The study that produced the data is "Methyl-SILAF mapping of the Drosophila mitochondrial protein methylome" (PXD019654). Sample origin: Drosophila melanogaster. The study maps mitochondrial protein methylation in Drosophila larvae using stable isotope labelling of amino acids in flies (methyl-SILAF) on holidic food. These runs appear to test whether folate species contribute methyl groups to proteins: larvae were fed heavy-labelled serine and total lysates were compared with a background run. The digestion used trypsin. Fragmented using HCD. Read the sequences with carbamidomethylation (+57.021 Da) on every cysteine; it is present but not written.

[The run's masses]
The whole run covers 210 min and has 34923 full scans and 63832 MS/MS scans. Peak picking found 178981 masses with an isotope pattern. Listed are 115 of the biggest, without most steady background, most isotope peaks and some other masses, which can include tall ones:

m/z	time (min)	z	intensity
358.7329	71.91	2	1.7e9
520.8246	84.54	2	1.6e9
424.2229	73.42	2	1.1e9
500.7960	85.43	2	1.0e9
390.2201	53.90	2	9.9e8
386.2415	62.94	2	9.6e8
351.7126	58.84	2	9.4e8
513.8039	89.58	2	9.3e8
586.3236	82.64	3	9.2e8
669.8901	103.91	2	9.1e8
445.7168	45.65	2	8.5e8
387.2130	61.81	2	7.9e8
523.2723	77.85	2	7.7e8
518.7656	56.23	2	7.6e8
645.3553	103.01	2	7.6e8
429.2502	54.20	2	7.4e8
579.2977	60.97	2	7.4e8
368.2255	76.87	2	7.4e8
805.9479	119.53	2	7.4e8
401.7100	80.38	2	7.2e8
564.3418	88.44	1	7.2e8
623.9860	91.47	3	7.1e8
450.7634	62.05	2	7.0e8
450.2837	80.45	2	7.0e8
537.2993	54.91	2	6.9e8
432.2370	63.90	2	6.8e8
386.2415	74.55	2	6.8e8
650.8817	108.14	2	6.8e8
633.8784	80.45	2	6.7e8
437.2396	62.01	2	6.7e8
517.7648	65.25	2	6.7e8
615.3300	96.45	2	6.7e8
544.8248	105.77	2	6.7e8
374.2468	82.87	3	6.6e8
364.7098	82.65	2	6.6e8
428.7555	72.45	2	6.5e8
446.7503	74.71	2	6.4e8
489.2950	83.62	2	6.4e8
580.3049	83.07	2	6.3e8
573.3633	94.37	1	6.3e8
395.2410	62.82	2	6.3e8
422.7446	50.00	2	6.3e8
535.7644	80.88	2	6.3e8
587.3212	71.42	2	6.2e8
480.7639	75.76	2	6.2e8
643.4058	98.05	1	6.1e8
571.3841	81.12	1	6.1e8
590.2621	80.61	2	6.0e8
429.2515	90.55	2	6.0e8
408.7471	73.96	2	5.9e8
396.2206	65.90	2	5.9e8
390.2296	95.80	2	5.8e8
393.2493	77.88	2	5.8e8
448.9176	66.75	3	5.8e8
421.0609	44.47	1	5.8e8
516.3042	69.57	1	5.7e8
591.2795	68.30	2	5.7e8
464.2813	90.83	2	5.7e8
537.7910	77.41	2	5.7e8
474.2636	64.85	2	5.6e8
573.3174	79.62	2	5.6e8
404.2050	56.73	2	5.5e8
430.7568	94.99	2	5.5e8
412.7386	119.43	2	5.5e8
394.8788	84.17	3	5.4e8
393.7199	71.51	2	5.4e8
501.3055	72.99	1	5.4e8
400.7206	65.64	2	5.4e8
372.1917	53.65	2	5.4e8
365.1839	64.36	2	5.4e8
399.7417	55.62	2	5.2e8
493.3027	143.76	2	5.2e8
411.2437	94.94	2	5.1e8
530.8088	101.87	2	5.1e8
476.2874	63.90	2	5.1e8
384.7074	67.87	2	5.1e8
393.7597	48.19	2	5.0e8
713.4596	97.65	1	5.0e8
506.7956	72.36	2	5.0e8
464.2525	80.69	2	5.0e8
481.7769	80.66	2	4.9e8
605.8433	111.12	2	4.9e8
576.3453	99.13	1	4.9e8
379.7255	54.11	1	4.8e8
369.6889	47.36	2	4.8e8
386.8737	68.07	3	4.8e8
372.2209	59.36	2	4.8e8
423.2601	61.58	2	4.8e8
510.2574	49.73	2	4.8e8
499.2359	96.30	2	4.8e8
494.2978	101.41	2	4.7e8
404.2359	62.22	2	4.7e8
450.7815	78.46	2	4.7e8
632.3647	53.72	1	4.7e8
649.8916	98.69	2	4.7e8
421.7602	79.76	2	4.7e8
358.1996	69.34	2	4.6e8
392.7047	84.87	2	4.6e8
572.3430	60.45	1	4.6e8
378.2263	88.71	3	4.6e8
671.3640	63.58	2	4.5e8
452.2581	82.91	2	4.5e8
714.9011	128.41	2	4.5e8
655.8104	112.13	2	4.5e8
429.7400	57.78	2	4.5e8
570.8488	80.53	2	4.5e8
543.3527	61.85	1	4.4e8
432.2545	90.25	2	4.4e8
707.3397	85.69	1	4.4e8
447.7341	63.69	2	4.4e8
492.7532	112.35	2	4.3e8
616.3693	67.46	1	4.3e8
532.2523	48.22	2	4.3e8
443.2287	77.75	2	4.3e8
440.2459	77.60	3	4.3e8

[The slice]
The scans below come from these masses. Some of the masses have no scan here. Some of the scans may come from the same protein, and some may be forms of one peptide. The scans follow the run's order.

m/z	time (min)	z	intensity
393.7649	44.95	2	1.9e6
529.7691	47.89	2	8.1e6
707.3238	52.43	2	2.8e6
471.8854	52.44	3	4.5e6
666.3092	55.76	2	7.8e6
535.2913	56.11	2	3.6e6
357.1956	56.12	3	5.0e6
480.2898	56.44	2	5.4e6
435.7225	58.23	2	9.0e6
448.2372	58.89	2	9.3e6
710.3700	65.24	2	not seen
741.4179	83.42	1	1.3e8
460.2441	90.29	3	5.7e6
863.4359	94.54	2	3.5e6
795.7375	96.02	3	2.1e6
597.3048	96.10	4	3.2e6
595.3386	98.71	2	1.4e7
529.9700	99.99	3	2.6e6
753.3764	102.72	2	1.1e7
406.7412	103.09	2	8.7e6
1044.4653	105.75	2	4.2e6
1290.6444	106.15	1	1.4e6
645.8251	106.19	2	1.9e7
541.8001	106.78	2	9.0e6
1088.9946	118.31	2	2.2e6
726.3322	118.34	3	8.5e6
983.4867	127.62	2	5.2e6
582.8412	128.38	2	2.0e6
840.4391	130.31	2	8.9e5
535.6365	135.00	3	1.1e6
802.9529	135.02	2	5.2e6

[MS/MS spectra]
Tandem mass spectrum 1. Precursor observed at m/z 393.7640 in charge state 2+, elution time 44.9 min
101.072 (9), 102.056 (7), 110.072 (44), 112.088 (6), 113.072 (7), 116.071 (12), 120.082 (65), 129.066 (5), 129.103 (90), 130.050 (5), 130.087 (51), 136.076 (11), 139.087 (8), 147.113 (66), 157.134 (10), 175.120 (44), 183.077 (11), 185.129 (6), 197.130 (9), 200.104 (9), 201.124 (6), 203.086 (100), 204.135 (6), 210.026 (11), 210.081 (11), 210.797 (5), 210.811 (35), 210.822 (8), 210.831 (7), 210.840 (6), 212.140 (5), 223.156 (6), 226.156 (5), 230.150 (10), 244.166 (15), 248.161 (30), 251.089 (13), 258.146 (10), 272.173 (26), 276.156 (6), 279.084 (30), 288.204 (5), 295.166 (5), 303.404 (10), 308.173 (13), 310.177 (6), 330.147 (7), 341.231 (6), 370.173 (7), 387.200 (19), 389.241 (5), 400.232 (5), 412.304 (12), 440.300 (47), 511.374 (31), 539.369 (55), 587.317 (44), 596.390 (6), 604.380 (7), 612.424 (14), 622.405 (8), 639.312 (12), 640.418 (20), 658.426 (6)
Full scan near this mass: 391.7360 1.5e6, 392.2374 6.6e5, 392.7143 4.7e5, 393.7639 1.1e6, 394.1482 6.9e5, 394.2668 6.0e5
Best match: RALVVTK [0.70]
Protein: NAD kinase 2, mitochondrial (Nadk2, A0A0B4KEG0), if the peptide is right
Peak labels: imm(R-NH3) = 112.088; y1-H2O = 129.103; y1-NH3 = 130.087; y1 = 147.113; b4-NH3++ = 212.140; y2-H2O = 230.150; y2 = 248.161; b3 = 341.231; a4 = 412.304; b4 = 440.300; a5 = 511.374; b5 = 539.369; a6 = 612.424; b6-H2O = 622.405; b6 = 640.418

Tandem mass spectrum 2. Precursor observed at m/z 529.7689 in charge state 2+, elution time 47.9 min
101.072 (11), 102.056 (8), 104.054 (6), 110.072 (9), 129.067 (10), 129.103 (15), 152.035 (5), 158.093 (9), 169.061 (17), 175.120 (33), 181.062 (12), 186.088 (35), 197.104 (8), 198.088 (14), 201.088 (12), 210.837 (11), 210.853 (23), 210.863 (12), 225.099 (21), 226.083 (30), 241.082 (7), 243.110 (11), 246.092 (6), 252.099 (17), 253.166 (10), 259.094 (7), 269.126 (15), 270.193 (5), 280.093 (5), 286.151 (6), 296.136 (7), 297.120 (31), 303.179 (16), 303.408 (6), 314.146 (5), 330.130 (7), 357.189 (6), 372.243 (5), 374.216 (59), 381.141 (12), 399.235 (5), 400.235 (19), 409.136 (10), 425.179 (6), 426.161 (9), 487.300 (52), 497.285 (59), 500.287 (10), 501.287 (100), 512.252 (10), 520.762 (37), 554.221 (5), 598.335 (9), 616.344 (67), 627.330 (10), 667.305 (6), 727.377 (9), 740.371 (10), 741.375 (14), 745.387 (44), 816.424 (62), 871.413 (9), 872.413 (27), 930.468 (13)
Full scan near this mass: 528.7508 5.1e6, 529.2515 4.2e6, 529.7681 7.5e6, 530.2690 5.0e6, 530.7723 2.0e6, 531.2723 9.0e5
Best match: QNAEEIAQR [0.99]
Protein: NAD kinase 2, mitochondrial (Nadk2, A0A0B4KEG0)
Peak labels: a1 = 101.072; imm(E) = 102.056; y1-NH3 = 158.093; y1 = 175.120; internal-NA = 186.088; internal-AE = 201.088; b2-H2O = 225.099; b2-NH3 = 226.083; internal-EE-H2O = 241.082; b2 = 243.110; internal-EE = 259.094; a3 = 286.151; b3-H2O = 296.136; b3-NH3 = 297.120; y2 = 303.179; b3 = 314.146; internal-AEE = 330.130; y3-NH3 = 357.189; y3 = 374.216; b4-H2O = 425.179; b4-NH3 = 426.161; y4 = 487.300; precursor-H2O++ = 520.762; b5-H2O = 554.221; y5-H2O = 598.335; y5 = 616.344; b6-H2O = 667.305; y6-H2O = 727.377; y6 = 745.387; y7 = 816.424; y8 = 930.468

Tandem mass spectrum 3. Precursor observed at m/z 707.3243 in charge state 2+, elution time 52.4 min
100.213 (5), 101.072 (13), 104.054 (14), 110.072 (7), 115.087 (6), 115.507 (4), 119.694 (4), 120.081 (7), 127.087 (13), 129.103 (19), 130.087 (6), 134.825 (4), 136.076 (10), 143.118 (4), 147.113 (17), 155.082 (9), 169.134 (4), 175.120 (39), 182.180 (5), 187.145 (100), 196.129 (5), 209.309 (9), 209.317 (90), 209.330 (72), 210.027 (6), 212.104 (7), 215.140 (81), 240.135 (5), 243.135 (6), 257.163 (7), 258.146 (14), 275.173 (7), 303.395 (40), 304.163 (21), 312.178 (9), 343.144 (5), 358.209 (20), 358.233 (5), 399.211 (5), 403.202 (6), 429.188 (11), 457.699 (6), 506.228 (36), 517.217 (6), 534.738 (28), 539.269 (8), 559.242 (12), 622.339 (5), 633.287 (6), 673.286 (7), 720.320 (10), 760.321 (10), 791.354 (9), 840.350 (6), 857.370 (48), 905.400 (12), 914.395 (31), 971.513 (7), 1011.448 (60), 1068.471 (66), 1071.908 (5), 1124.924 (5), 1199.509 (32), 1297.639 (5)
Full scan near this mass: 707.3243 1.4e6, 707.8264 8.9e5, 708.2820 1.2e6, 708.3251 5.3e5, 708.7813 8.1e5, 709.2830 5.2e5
Best match: TLMGPGPSNCSHR [0.99]
Protein: Alanine--glyoxylate aminotransferase (Agxt, Q9W3Z3)
Peak labels: imm(M) = 104.054; imm(H) = 110.072; internal-GP-CO = 127.087; internal-GP = 155.082; y1 = 175.120; a2 = 187.145; internal-GPG = 212.104; b2 = 215.140; y2 = 312.178; internal-MGPG = 343.144; y3 = 399.211; b4 = 403.202; y7++ = 429.188; y8++ = 457.699; y9++ = 506.228; y10++ = 534.738; b6-H2O = 539.269; y4 = 559.242; y5 = 673.286; y6 = 760.321; y7-NH3 = 840.350; y7 = 857.370; y8 = 914.395; y9 = 1011.448; y10 = 1068.471; y11 = 1199.509

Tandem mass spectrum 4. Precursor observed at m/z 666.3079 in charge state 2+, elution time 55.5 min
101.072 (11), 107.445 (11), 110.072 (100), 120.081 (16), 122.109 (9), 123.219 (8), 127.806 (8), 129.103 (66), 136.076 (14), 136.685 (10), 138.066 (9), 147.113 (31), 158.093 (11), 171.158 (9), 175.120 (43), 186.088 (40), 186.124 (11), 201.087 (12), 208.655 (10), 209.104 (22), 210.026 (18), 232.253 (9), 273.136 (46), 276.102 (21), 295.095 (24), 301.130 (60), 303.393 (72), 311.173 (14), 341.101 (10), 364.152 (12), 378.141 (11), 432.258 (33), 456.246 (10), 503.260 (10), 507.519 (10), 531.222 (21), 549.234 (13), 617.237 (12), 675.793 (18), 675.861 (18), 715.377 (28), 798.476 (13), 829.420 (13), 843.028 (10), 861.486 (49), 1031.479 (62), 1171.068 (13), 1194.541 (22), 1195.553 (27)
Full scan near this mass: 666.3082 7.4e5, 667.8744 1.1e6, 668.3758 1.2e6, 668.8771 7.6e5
Best match: HYSDNPADAVSR [0.99]
Protein: NAD kinase 2, mitochondrial (Nadk2, A0A0B4KEG0)
Peak labels: imm(H) = 110.072; imm(Y) = 136.076; y1-NH3 = 158.093; y1 = 175.120; a2 = 273.136; b2 = 301.130; y4 = 432.258; b5 = 617.237; y7 = 715.377; y8 = 829.420; y10 = 1031.479; y11 = 1194.541; y11 13C = 1195.553

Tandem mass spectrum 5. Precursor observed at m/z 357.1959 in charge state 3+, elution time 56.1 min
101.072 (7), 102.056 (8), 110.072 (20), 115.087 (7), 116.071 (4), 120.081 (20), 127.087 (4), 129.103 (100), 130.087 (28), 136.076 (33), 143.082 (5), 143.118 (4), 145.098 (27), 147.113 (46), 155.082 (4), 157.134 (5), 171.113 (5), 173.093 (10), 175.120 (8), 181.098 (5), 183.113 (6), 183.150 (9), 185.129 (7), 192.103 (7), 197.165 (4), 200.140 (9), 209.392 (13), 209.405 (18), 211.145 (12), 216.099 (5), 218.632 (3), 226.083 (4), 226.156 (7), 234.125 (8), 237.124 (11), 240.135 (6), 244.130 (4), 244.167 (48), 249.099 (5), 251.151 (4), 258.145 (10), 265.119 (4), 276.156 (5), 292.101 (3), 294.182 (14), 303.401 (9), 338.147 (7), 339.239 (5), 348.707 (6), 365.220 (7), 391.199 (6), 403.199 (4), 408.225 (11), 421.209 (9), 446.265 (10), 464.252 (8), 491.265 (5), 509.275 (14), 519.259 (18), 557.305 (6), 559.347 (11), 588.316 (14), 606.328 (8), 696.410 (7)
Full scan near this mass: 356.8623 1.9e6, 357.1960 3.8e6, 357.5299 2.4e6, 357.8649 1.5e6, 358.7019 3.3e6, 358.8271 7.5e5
Best match: AKYTPTNFK [0.99]
Protein: NAD kinase 2, mitochondrial (Nadk2, A0A0B4KEG0)
Peak labels: imm(F) = 120.081; y1-H2O = 129.103; y1-NH3 = 130.087; imm(Y) = 136.076; y1 = 147.113; b2-NH3 = 183.113; b2 = 200.140; y2 = 294.182; y3-NH3 = 391.199; y3 = 408.225; b4 = 464.252; y4-H2O = 491.265; y4 = 509.275; y5-H2O = 588.316; y5 = 606.328

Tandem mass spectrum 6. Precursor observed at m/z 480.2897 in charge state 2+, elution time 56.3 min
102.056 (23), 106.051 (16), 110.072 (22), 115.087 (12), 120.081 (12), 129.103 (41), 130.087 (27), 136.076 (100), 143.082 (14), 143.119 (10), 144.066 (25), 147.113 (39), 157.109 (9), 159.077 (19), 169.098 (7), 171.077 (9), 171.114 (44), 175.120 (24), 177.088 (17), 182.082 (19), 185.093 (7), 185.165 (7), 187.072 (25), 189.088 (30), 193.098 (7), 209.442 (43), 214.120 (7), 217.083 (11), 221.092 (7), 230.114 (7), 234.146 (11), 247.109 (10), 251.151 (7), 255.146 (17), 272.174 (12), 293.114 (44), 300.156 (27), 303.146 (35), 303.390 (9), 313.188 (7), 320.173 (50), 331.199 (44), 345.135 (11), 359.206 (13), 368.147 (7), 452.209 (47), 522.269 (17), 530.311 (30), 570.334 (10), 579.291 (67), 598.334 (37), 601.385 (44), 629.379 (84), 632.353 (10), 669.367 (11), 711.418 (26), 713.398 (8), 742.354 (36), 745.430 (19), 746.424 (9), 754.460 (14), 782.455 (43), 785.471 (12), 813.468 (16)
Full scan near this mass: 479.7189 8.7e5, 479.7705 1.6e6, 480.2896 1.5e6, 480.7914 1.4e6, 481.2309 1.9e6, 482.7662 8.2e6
Best match: RPLYVPSK [0.95]
Protein: Alanine--glyoxylate aminotransferase (Agxt, Q9W3Z3)
Peak labels: y1-H2O = 129.103; y1-NH3 = 130.087; imm(Y) = 136.076; y1 = 147.113; y2 = 234.146; y3-H2O = 313.188; y3 = 331.199; b4 = 530.311; internal-PLYVP = 570.334; a5 = 601.385; b5 = 629.379; a7 = 785.471; b7 = 813.468

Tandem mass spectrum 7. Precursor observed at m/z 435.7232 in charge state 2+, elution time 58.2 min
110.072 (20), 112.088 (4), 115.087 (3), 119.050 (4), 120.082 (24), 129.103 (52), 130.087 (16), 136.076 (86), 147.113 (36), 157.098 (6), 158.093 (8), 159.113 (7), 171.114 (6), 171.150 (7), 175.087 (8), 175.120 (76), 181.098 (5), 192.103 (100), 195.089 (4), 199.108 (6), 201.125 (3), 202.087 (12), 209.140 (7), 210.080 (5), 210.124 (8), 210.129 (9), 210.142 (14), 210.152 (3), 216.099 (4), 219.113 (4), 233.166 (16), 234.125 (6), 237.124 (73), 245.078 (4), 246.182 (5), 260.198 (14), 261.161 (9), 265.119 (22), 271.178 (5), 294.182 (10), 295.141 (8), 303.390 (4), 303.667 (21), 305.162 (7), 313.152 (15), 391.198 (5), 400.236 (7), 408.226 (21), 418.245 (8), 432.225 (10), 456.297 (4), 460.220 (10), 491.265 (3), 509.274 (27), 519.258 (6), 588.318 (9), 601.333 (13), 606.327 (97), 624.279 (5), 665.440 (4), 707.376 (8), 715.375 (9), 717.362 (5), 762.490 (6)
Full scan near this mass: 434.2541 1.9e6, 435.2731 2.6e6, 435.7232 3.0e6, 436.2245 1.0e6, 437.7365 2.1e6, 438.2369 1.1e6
Relative to scan 5, the neutral mass is about 199.13 Da lighter. Shared peaks include scan 5's y1, y2, y3, y4 and y5. Moved by the same mass: that scan's b4 to 265.119 (b2 here).
Best match: YTPTNFK [0.99]
Protein: NAD kinase 2, mitochondrial (Nadk2, A0A0B4KEG0)
Peak labels: imm(F) = 120.082; y1-H2O = 129.103; y1-NH3 = 130.087; imm(Y) = 136.076; y1 = 147.113; internal-TP-CO = 171.114; internal-TP-H2O = 181.098; internal-TP = 199.108; internal-TN = 216.099; a2 = 237.124; b2 = 265.119; y2 = 294.182; internal-PTN-H2O = 295.141; y5++ = 303.667; internal-PTN = 313.152; y3-NH3 = 391.198; y3 = 408.226; internal-PTNF = 460.220; y4-H2O = 491.265; y4 = 509.274; y5-H2O = 588.318; y5 = 606.327; y6 = 707.376

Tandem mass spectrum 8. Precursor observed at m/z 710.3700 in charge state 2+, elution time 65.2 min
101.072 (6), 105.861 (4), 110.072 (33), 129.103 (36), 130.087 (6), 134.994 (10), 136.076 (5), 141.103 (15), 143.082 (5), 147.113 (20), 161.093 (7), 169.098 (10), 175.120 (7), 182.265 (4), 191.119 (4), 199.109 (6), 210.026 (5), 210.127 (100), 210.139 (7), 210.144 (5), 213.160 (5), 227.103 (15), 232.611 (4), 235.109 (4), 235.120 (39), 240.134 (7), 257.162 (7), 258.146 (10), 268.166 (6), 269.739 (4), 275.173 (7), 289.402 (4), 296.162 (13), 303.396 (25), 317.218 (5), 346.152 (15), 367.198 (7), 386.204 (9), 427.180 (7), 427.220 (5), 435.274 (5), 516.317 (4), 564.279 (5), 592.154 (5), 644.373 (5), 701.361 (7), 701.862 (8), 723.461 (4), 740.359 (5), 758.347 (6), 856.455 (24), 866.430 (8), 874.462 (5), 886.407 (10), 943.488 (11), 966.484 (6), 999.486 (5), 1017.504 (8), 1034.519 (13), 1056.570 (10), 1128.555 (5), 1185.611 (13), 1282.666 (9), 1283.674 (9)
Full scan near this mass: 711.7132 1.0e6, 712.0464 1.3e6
Best match: HPELSPDQLQQK [0.99]
Protein: NAD kinase 2, mitochondrial (Nadk2, A0A0B4KEG0)
Peak labels: imm(Q) = 101.072; imm(H) = 110.072; y1-H2O = 129.103; y1-NH3 = 130.087; y1 = 147.113; b2 = 235.120; y2-H2O = 257.162; y2-NH3 = 258.146; y2 = 275.173; b3-H2O = 346.152; y3-NH3 = 386.204; internal-PELS = 427.220; y4 = 516.317; b5 = 564.279; y5 = 644.373; precursor-H2O++ = 701.361; precursor-NH3++ = 701.862; b7-H2O = 758.347; y7 = 856.455; b8-H2O = 886.407; y8 = 943.488; b9-H2O = 999.486; b9 = 1017.504; y9 = 1056.570; y10 = 1185.611; y11 = 1282.666; y11 13C = 1283.674

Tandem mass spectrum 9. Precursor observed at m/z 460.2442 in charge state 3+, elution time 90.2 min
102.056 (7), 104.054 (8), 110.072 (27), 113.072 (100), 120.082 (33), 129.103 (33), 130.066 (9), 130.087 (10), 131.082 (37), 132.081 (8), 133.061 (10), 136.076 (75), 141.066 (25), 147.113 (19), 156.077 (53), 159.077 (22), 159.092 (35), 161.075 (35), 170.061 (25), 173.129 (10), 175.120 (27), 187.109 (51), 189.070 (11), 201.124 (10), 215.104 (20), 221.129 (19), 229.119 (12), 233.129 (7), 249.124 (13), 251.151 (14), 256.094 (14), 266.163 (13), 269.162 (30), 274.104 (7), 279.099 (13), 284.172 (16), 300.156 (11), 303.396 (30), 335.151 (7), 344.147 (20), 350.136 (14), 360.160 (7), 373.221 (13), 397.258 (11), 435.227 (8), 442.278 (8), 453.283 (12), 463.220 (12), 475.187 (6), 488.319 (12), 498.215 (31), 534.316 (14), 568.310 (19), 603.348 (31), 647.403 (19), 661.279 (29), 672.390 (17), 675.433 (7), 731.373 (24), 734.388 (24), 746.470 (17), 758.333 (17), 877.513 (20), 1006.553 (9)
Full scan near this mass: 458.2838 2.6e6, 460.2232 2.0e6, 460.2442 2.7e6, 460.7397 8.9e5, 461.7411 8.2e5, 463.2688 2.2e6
Best match: GTDVEMVLHLHK [0.99]
Protein: NAD kinase 2, mitochondrial (Nadk2, A0A0B4KEG0)
Peak labels: imm(E) = 102.056; imm(M) = 104.054; imm(H) = 110.072; y1-H2O = 129.103; y1-NH3 = 130.087; a2 = 131.082; b2-H2O = 141.066; y1 = 147.113; b2 = 159.077; b3-H2O = 256.094; y2-H2O = 266.163; b3 = 274.104; y2 = 284.172; internal-DVE = 344.147; internal-VEM = 360.160; y3 = 397.258; internal-DVEM = 475.187; y4 = 534.316; y5 = 647.403; y6 = 746.470; y7 = 877.513; y8 = 1006.553

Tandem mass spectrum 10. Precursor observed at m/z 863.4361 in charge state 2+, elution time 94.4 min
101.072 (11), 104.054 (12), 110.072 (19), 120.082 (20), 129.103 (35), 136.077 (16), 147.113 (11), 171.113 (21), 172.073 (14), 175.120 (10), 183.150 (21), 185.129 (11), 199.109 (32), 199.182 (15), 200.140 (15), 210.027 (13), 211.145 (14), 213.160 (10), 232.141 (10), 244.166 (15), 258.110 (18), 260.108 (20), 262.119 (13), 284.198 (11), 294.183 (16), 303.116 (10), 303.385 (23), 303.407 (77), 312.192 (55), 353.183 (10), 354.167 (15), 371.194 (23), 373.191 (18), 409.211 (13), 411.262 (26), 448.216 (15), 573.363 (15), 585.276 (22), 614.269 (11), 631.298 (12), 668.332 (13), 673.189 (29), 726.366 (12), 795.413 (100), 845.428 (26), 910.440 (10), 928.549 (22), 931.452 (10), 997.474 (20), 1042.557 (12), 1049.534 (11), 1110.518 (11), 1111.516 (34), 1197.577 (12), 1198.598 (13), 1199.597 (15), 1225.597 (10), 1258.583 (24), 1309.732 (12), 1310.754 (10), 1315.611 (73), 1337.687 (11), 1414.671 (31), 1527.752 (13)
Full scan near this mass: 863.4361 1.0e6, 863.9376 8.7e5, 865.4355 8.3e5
Best match: TPIVGFNSDPLHSEGR [0.99]
Protein: NAD kinase 2, mitochondrial (Nadk2, A0A0B4KEG0)
Peak labels: imm(H) = 110.072; imm(F) = 120.082; a2 = 171.113; y1 = 175.120; internal-PI-CO = 183.150; b2 = 199.109; internal-PI = 211.145; internal-IV = 213.160; y2 = 232.141; internal-FN = 262.119; a3 = 284.198; b3-H2O = 294.183; b3 = 312.192; b4 = 411.262; y4 = 448.216; y5 = 585.276; y7 = 795.413; y8 = 910.440; b9 = 931.452; y9 = 997.474; y10 = 1111.516; y11 = 1258.583; y12 = 1315.611; y13 = 1414.671; y14 = 1527.752

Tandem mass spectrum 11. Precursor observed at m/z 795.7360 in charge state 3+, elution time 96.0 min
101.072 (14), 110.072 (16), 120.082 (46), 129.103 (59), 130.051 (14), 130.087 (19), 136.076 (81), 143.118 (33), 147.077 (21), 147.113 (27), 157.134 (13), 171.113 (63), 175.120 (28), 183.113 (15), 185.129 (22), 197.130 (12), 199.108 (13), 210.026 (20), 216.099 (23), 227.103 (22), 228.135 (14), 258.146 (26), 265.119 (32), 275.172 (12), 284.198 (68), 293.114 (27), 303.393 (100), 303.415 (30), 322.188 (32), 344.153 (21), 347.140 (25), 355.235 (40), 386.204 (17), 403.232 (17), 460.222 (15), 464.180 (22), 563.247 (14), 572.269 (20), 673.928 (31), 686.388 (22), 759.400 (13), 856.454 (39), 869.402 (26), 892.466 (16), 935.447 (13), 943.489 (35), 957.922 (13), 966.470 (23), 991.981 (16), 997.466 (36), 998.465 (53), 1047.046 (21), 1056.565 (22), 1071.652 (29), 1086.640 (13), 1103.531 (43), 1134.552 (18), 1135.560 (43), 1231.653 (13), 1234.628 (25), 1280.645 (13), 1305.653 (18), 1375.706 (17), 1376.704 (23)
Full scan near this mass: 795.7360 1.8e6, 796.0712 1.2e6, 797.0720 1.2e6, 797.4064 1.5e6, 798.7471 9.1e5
Compared with scan 8, this peptide measures about 965.46 Da heavier. Shared peaks include scan 8's y1, y2, y7, y8 and y9.
Best match: YEFEQLRHPELSPDQLQQK [0.99]
Protein: NAD kinase 2, mitochondrial (Nadk2, A0A0B4KEG0)
Peak labels: imm(Q) = 101.072; imm(H) = 110.072; imm(F) = 120.082; y1-H2O = 129.103; y1-NH3 = 130.087; imm(Y) = 136.076; y1 = 147.113; y2-NH3 = 258.146; a2 = 265.119; y2 = 275.172; b2 = 293.114; y3-NH3 = 386.204; y3 = 403.232; y6 = 759.400; y7 = 856.454; b15++ = 935.447; y8 = 943.489; b7 = 966.470; b16++ = 991.981; y17++ = 1047.046; y9 = 1056.565; b8 = 1103.531

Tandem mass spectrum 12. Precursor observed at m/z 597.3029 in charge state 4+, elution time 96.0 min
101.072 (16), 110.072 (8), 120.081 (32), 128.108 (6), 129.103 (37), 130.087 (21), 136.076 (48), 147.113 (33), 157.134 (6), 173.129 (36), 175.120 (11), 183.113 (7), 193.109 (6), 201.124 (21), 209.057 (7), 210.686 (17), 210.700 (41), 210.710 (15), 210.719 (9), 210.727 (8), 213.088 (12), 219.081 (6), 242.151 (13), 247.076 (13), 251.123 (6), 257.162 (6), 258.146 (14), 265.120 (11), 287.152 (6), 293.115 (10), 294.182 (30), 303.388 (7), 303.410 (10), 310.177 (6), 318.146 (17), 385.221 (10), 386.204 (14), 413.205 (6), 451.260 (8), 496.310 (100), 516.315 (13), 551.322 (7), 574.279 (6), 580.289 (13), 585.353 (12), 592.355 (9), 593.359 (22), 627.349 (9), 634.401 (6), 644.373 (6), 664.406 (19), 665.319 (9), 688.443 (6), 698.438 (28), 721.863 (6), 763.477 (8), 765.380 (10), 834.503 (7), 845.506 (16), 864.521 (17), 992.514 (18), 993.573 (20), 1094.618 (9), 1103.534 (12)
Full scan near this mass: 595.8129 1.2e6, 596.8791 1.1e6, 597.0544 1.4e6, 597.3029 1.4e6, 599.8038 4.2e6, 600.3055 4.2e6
Best match: YEFEQLRHPELSPDQLQQK at M+1 [0.90]
Protein: NAD kinase 2, mitochondrial (Nadk2, A0A0B4KEG0)
Peak labels: imm(Q) = 101.072; imm(H) = 110.072; imm(F) = 120.081; y1-H2O = 129.103; y1-NH3 = 130.087; imm(Y) = 136.076; y1 = 147.113; y2-H2O = 257.162; y2-NH3 = 258.146; a2 = 265.120; b2 = 293.115; y3-H2O = 385.221; y3-NH3 = 386.204; internal-LSPD = 413.205; y4 = 516.315; y5-NH3 = 627.349; y5 = 644.373; b10++ = 665.319; b11++ = 721.863; b12++ = 765.380; b8 = 1103.534

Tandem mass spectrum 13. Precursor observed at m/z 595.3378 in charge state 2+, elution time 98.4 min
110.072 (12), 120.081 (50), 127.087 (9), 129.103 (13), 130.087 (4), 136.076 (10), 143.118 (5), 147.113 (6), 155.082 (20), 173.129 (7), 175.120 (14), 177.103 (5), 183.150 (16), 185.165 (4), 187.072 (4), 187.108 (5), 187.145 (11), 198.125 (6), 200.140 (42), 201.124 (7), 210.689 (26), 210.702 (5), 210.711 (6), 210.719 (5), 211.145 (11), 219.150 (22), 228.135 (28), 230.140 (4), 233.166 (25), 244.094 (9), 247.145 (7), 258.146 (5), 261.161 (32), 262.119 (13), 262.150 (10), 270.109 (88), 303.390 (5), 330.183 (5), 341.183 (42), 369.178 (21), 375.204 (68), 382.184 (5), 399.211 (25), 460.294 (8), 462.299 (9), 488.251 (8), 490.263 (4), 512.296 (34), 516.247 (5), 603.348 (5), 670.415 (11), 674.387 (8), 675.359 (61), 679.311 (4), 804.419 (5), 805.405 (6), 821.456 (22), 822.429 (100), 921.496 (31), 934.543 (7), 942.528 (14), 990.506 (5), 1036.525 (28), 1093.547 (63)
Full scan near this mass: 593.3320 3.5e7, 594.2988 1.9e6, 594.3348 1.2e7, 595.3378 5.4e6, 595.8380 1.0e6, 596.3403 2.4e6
Best match: ASPLFALSQQK [0.90]
Protein: NAD kinase 2, mitochondrial (Nadk2, A0A0B4KEG0)
Peak labels: imm(F) = 120.081; y1-H2O = 129.103; y1-NH3 = 130.087; y1 = 147.113; a3 = 228.135; y2-NH3 = 258.146; y4 = 490.263; y5 = 603.348; y6 = 674.387; y7 = 821.456; y8 = 934.543

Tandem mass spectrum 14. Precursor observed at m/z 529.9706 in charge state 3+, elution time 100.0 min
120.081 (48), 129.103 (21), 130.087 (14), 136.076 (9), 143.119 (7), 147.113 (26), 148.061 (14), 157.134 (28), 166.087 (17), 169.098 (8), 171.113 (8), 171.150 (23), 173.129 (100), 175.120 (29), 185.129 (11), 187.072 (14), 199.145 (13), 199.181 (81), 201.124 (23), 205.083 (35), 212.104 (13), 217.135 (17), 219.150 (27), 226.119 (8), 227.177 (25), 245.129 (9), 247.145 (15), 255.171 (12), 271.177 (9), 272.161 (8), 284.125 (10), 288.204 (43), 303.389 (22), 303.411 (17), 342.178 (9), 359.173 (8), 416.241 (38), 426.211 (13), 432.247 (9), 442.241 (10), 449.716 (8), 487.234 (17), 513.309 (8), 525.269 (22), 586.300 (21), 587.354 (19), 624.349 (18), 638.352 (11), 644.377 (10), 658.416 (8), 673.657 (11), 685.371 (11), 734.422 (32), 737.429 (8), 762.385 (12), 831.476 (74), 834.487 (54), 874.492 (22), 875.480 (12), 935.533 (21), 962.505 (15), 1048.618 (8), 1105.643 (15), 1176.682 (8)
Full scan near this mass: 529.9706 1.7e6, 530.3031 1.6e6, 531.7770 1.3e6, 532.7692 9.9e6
Best match: SLGGPAGLTPISFSKR [0.98]
Protein: Alanine--glyoxylate aminotransferase (Agxt, Q9W3Z3)
Peak labels: imm(F) = 120.081; a2 = 173.129; y1 = 175.120; b2 = 201.124; internal-GGP = 212.104; internal-GPA = 226.119; y5 = 624.349; y6 = 737.429; y7 = 834.487; y8 = 935.533; y9 = 1048.618; y10 = 1105.643; y11 = 1176.682
Likely interfering peptide: AISELILDGK (2+, m/z 529.81): y1 = 147.113; b2 = 185.129; b3 = 272.161; y4 = 432.247; y6 = 658.416; y8 = 874.492

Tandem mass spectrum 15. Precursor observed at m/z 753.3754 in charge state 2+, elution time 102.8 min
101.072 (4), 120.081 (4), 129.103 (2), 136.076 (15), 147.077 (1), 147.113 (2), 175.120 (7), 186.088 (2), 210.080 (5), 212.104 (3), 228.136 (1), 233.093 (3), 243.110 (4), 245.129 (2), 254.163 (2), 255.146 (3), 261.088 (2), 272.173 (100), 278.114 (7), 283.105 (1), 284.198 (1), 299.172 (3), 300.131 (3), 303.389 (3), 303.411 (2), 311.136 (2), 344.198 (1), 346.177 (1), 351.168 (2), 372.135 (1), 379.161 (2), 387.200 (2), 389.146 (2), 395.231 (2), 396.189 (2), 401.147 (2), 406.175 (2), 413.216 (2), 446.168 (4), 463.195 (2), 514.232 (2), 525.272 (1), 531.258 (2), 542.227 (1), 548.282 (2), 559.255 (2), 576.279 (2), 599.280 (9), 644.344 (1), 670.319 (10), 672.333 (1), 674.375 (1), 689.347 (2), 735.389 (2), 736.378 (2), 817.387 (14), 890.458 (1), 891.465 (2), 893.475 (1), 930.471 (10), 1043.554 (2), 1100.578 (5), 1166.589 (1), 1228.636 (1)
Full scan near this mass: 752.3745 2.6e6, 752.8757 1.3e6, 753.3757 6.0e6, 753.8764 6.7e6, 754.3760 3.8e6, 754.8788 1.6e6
Best match: YNQGLLFAPDDPR [0.99]
Protein: NAD kinase 2, mitochondrial (Nadk2, A0A0B4KEG0)
Peak labels: imm(Q) = 101.072; imm(F) = 120.081; imm(Y) = 136.076; y1 = 175.120; internal-QG = 186.088; internal-NQ = 243.110; y2-H2O = 254.163; y2-NH3 = 255.146; b2-NH3 = 261.088; y2 = 272.173; b2 = 278.114; internal-GLL = 284.198; internal-QGL = 299.172; internal-NQG = 300.131; y3 = 387.200; b3-NH3 = 389.146; b3 = 406.175; internal-NQGL = 413.216; b4-NH3 = 446.168; b4 = 463.195; a5 = 548.282; b5-NH3 = 559.255; b5 = 576.279; y5 = 599.280; y6 = 670.319; b6-NH3 = 672.333; y7 = 817.387; y8 = 930.471; y9 = 1043.554; y10 = 1100.578; y11 = 1228.636

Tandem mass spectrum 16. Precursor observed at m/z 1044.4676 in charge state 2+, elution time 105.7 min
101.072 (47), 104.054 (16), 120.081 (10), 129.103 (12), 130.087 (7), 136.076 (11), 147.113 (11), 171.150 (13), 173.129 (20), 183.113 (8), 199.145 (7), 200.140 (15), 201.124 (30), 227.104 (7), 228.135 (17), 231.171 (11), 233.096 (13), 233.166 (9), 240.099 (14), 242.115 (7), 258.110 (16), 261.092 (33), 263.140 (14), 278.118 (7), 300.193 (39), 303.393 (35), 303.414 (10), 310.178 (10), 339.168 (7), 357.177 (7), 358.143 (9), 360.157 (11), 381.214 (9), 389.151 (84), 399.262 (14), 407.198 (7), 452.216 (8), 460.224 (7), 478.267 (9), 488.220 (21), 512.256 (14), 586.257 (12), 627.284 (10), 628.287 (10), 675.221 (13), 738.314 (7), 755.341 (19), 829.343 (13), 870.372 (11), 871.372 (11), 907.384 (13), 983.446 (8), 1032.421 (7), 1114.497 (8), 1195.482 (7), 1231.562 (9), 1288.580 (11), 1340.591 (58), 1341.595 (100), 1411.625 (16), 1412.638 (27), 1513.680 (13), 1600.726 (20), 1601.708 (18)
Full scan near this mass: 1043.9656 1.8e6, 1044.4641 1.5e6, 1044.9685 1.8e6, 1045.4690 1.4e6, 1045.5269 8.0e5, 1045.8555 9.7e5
Best match: MEQVSTAPEMLDQDMAYK at M+1 [0.99]
Protein: NAD kinase 2, mitochondrial (Nadk2, A0A0B4KEG0)
Peak labels: imm(Q) = 101.072; imm(M) = 104.054; y1-H2O = 129.103; y1-NH3 = 130.087; imm(Y) = 136.076; y1 = 147.113; a2 = 233.096; b2 = 261.092; y2 = 310.178; internal-EQV-H2O = 339.168; internal-EQV = 357.177; internal-PEM = 358.143; internal-MLD = 360.157; y3 = 381.214; b3 = 389.151; a4 = 460.224; b4 = 488.220; y4 = 512.256; internal-PEMLD = 586.257; y5 = 627.284; y5 13C = 628.287; y6-NH3 = 738.314; y6 = 755.341; y7 = 870.372; y7 13C = 871.372; y8 = 983.446; y9 = 1114.497; y11 = 1340.591; y11 13C = 1341.595; y12 = 1411.625; y12 13C = 1412.638

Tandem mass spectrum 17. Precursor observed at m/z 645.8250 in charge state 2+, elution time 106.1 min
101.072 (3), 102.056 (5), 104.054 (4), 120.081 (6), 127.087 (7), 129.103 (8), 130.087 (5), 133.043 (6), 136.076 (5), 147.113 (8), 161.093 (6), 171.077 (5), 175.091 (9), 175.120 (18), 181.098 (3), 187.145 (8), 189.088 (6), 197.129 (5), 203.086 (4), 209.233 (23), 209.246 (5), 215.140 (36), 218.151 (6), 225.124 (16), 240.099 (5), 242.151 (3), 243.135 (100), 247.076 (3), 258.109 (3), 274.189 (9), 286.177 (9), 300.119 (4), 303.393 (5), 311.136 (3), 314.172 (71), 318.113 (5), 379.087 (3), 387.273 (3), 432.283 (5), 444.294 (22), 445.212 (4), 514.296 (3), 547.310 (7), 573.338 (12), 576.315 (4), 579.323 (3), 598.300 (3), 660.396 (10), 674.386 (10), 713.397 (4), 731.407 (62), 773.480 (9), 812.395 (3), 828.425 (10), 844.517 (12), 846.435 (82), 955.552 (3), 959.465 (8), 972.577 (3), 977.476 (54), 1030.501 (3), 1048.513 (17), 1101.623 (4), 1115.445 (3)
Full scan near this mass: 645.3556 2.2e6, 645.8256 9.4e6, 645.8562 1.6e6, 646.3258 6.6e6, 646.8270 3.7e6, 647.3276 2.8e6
Best match: EIASLANEMNAK [0.99]
Protein: Rhea, isoform B (rhea, Q9VSL8)
Peak labels: a1 = 102.056; imm(M) = 104.054; y1-H2O = 129.103; y1-NH3 = 130.087; y1 = 147.113; a2 = 215.140; y2 = 218.151; b2-H2O = 225.124; b2 = 243.135; a3 = 286.177; b3 = 314.172; y9 = 977.476; y10-H2O = 1030.501; y10 = 1048.513

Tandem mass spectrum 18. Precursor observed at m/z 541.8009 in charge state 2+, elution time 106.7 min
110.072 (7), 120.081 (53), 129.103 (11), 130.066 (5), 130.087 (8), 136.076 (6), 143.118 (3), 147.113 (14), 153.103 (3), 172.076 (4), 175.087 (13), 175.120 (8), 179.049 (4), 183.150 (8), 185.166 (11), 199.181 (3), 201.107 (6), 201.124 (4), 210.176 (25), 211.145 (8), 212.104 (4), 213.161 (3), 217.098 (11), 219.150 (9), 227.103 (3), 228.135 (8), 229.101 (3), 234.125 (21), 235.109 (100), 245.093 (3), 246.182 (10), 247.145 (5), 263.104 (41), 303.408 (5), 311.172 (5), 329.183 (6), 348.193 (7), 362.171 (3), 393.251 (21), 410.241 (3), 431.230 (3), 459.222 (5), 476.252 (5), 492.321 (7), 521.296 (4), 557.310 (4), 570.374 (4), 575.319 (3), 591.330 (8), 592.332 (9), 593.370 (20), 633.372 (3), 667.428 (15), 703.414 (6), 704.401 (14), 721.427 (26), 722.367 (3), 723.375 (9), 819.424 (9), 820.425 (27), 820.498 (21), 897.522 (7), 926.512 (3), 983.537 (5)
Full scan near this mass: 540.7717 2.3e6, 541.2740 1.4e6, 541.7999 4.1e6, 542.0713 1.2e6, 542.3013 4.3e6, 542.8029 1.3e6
Best match: DFVQTVFVK [0.99]
Protein: NAD kinase 2, mitochondrial (Nadk2, A0A0B4KEG0)
Peak labels: imm(F) = 120.081; y1-H2O = 129.103; y1-NH3 = 130.087; y1 = 147.113; internal-TV = 201.124; internal-FV-CO = 219.150; internal-VQ = 228.135; a2 = 235.109; b2-H2O = 245.093; y2 = 246.182; internal-FV = 247.145; b2 = 263.104; internal-VQT-H2O = 311.172; internal-VQT = 329.183; internal-TVF = 348.193; b3 = 362.171; y3 = 393.251; internal-FVQT = 476.252; y4 = 492.321; y5 = 593.370; y6-H2O = 703.414; y6-NH3 = 704.401; y6 = 721.427; y7 = 820.498

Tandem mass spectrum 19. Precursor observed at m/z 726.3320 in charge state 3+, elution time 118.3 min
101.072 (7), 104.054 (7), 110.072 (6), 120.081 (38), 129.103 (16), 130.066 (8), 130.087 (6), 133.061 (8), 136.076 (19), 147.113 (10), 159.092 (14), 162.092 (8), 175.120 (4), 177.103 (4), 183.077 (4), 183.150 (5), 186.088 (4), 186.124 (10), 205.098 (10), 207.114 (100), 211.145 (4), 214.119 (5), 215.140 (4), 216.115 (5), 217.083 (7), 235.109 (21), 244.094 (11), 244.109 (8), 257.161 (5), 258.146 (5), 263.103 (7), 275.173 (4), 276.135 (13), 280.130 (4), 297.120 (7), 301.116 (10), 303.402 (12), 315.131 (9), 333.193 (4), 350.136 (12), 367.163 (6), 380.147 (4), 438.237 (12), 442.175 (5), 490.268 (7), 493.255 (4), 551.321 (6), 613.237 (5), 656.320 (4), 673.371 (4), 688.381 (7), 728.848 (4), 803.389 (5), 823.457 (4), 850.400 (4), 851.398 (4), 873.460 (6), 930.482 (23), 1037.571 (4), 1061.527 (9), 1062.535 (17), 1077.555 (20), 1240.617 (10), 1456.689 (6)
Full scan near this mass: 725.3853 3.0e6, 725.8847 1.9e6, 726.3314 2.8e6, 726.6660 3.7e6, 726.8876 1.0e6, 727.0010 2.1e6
Best match: SFDQGWSEYFGGQHLYQK [0.99]
Protein: NADH-ubiquinone oxidoreductase chain 5 (mt:ND5, P18932)
Peak labels: imm(Q) = 101.072; imm(H) = 110.072; imm(F) = 120.081; y1-H2O = 129.103; y1-NH3 = 130.087; imm(Y) = 136.076; y1 = 147.113; imm(W) = 159.092; internal-FG-CO = 177.103; internal-QG = 186.088; internal-FG = 205.098; a2 = 207.114; internal-GW-CO = 216.115; internal-SE = 217.083; b2 = 235.109; internal-DQ = 244.094; internal-GW = 244.109; y2-H2O = 257.161; y2-NH3 = 258.146; internal-FD = 263.103; y2 = 275.173; internal-DQG = 301.116; b3 = 350.136; internal-SEY = 380.147; y3 = 438.237; y4 = 551.321; y5 = 688.381; y12++ = 728.848; y14++ = 850.400; y7 = 873.460; y8 = 930.482; y9 = 1077.555; y10 = 1240.617; y12 = 1456.689

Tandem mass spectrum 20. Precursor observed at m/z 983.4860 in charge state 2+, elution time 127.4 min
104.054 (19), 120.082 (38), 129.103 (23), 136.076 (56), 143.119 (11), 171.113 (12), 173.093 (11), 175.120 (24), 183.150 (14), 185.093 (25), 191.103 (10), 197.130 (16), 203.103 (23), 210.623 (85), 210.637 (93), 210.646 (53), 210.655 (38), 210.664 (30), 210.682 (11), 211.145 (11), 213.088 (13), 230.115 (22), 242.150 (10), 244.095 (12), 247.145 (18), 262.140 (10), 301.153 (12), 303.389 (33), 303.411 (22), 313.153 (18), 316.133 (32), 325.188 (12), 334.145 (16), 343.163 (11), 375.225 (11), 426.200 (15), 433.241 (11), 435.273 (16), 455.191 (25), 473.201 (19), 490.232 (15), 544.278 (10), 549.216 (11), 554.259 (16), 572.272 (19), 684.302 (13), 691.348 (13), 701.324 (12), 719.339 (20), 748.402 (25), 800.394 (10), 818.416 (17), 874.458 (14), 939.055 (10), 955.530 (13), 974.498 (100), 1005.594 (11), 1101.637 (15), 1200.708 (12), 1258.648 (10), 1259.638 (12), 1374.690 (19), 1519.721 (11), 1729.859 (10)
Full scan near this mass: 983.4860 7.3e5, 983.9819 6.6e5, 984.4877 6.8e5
Best match: TTMLGSN[+0.9840]GNIPEPTDLFR at M+2 [0.70] or TTMLGSNGN[+0.9840]IPEPTDLFR at M+2 [0.05] or TTMLGSNGNIPEPTDLFR at M+3 [0.05]
Protein: NAD kinase 2, mitochondrial (Nadk2, A0A0B4KEG0), if the peptide is right
Peak labels (first sequence): imm(M) = 104.054; imm(F) = 120.082; y1 = 175.120; b2-H2O = 185.093; b2 = 203.103; b3-H2O = 316.133; internal-NIP = 325.188; b3 = 334.145; y3 = 435.273; y6 = 748.402; y8 = 974.498; y11 = 1258.648

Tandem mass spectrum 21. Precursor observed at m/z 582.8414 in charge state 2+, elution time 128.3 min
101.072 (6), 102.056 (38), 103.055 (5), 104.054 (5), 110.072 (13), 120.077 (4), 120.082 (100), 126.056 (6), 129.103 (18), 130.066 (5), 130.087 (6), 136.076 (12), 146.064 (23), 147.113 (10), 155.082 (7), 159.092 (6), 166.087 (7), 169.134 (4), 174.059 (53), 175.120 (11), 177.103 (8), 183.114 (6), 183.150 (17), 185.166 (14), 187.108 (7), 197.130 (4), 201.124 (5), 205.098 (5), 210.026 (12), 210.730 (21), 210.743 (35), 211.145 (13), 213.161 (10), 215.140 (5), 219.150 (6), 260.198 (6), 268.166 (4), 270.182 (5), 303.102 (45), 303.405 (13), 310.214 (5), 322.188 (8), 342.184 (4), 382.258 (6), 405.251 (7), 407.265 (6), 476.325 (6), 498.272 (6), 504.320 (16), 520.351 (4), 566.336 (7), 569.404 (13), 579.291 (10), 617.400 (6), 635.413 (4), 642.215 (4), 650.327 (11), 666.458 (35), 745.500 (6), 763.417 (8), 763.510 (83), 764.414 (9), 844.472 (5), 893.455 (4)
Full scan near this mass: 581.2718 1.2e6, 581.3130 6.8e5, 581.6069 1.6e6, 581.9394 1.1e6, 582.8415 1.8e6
Best match: [+42.0106]-MEVPPPLVLK [0.99]
Protein: Alanine--glyoxylate aminotransferase (Agxt, Q9W3Z3)
Peak labels: imm(E) = 102.056; imm(M) = 104.054; y1-H2O = 129.103; y1-NH3 = 130.087; a1 = 146.064; y1 = 147.113; b1 = 174.059; y2 = 260.198; b2 = 303.102; internal-PLV = 310.214; y7++ = 382.258; internal-PPPL = 405.251; internal-PPLV = 407.265; internal-PPPLV = 504.320; internal-PPLVL = 520.351; y5 = 569.404; internal-PPPLVL = 617.400; y6 = 666.458; y7 = 763.510

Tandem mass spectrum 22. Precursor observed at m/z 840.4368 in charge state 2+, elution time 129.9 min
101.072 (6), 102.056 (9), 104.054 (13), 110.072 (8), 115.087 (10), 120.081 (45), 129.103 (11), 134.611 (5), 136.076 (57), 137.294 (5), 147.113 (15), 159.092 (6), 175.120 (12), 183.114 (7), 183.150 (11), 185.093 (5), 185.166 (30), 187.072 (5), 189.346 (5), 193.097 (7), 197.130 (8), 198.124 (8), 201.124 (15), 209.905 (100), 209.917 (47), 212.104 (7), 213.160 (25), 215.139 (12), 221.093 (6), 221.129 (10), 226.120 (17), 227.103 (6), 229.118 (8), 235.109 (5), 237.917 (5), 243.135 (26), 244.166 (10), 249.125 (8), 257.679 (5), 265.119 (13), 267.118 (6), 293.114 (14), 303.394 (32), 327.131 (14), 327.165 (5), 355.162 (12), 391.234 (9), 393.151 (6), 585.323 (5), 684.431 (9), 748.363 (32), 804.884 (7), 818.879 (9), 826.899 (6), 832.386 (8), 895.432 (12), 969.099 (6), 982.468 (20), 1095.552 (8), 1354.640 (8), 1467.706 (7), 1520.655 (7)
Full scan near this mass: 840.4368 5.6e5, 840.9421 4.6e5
Best match: LVIDGSISFPFNDGAK [0.90]
Protein: NAD kinase 2, mitochondrial (Nadk2, A0A0B4KEG0)
Peak labels: imm(F) = 120.081; y1-H2O = 129.103; y1 = 147.113; a2 = 185.166; y2-NH3 = 201.124; b2 = 213.160; b6 = 585.323; y7 = 748.363; y8 = 895.432; y9 = 982.468; y10 = 1095.552; y13 = 1354.640; y14 = 1467.706

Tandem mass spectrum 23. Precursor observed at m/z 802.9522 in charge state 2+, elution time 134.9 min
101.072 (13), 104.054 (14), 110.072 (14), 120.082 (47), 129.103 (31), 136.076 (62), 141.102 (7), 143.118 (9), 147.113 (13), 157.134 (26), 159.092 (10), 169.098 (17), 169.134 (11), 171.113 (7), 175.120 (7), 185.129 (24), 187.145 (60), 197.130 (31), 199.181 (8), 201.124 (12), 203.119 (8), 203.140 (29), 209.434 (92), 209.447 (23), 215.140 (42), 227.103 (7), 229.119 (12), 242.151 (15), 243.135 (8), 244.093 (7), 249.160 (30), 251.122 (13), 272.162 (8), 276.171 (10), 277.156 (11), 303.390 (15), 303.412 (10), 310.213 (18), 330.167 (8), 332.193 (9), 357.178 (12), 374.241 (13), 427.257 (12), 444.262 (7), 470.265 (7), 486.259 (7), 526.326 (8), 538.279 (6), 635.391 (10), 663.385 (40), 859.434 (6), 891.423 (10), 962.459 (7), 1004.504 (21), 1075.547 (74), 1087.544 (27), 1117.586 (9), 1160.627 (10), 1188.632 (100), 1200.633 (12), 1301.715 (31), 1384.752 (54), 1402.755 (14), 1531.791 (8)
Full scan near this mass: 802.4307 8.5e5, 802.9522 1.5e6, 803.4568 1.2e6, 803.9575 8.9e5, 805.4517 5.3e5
Best match: ALLEVHPEDALLTIA [0.99]
Protein: NAD kinase 2, mitochondrial (Nadk2, A0A0B4KEG0)
Peak labels: imm(H) = 110.072; a2 = 157.134; b2 = 185.129; y2 = 203.140; b4 = 427.257; b5 = 526.326; b10++ = 538.279; a6 = 635.391; b6 = 663.385; b9 = 1004.504; b10 = 1075.547; y11-H2O = 1160.627; b11 = 1188.632; b12 = 1301.715; b13-H2O = 1384.752; b13 = 1402.755

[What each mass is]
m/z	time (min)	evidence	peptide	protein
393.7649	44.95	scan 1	RALVVTK (uncertain)	Nadk2, if the peptide is right
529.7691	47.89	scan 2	QNAEEIAQR	Nadk2
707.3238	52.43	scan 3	TLMGPGPSNCSHR	Agxt
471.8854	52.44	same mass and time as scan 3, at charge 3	TLMGPGPSNCSHR	Agxt
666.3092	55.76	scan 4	HYSDNPADAVSR	Nadk2
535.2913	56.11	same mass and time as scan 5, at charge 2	AKYTPTNFK	Nadk2
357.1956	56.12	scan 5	AKYTPTNFK	Nadk2
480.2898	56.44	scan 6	RPLYVPSK	Agxt
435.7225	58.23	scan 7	YTPTNFK	Nadk2
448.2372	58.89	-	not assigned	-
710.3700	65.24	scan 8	HPELSPDQLQQK	Nadk2
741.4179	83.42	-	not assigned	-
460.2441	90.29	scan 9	GTDVEMVLHLHK	Nadk2
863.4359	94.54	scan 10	TPIVGFNSDPLHSEGR	Nadk2
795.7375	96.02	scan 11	YEFEQLRHPELSPDQLQQK	Nadk2
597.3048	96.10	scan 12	YEFEQLRHPELSPDQLQQK at M+1	Nadk2
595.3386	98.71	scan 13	ASPLFALSQQK	Nadk2
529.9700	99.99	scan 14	SLGGPAGLTPISFSKR	Agxt
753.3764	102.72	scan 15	YNQGLLFAPDDPR	Nadk2
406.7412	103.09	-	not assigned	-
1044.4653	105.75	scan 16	MEQVSTAPEMLDQDMAYK at M+1	Nadk2
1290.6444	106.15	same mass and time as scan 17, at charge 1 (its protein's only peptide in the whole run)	EIASLANEMNAK	rhea (rests on one peptide)
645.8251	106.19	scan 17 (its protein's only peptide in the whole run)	EIASLANEMNAK	rhea (rests on one peptide)
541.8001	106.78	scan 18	DFVQTVFVK	Nadk2
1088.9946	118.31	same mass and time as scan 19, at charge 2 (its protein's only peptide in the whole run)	SFDQGWSEYFGGQHLYQK	mt:ND5 (rests on one peptide)
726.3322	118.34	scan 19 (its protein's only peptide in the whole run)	SFDQGWSEYFGGQHLYQK	mt:ND5 (rests on one peptide)
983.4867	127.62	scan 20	TTMLGSN[+0.9840]GNIPEPTDLFR at M+2 (uncertain)	Nadk2, if the peptide is right
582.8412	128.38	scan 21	[+42.0106]-MEVPPPLVLK	Agxt
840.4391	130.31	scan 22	LVIDGSISFPFNDGAK	Nadk2
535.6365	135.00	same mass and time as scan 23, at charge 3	ALLEVHPEDALLTIA	Nadk2
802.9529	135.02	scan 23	ALLEVHPEDALLTIA	Nadk2

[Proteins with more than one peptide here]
- Scans 2, 4, 5, 7, 8, 9, 10, 11, 12, 13, 15, 16, 18, 22 and 23: 14 peptides of NAD kinase 2, mitochondrial (Nadk2, A0A0B4KEG0). These scans cover residues 16-24, 37-55, 60-71, 130-156, 162-173, 212-229, 320-341, 365-373 and 381-411 of its 413 residues. Scans 1 and 20 may belong here too.
- Scans 3, 6, 14 and 21: 4 peptides of Alanine--glyoxylate aminotransferase (Agxt, Q9W3Z3). These scans cover residues 1-31 and 206-221 of its 394 residues.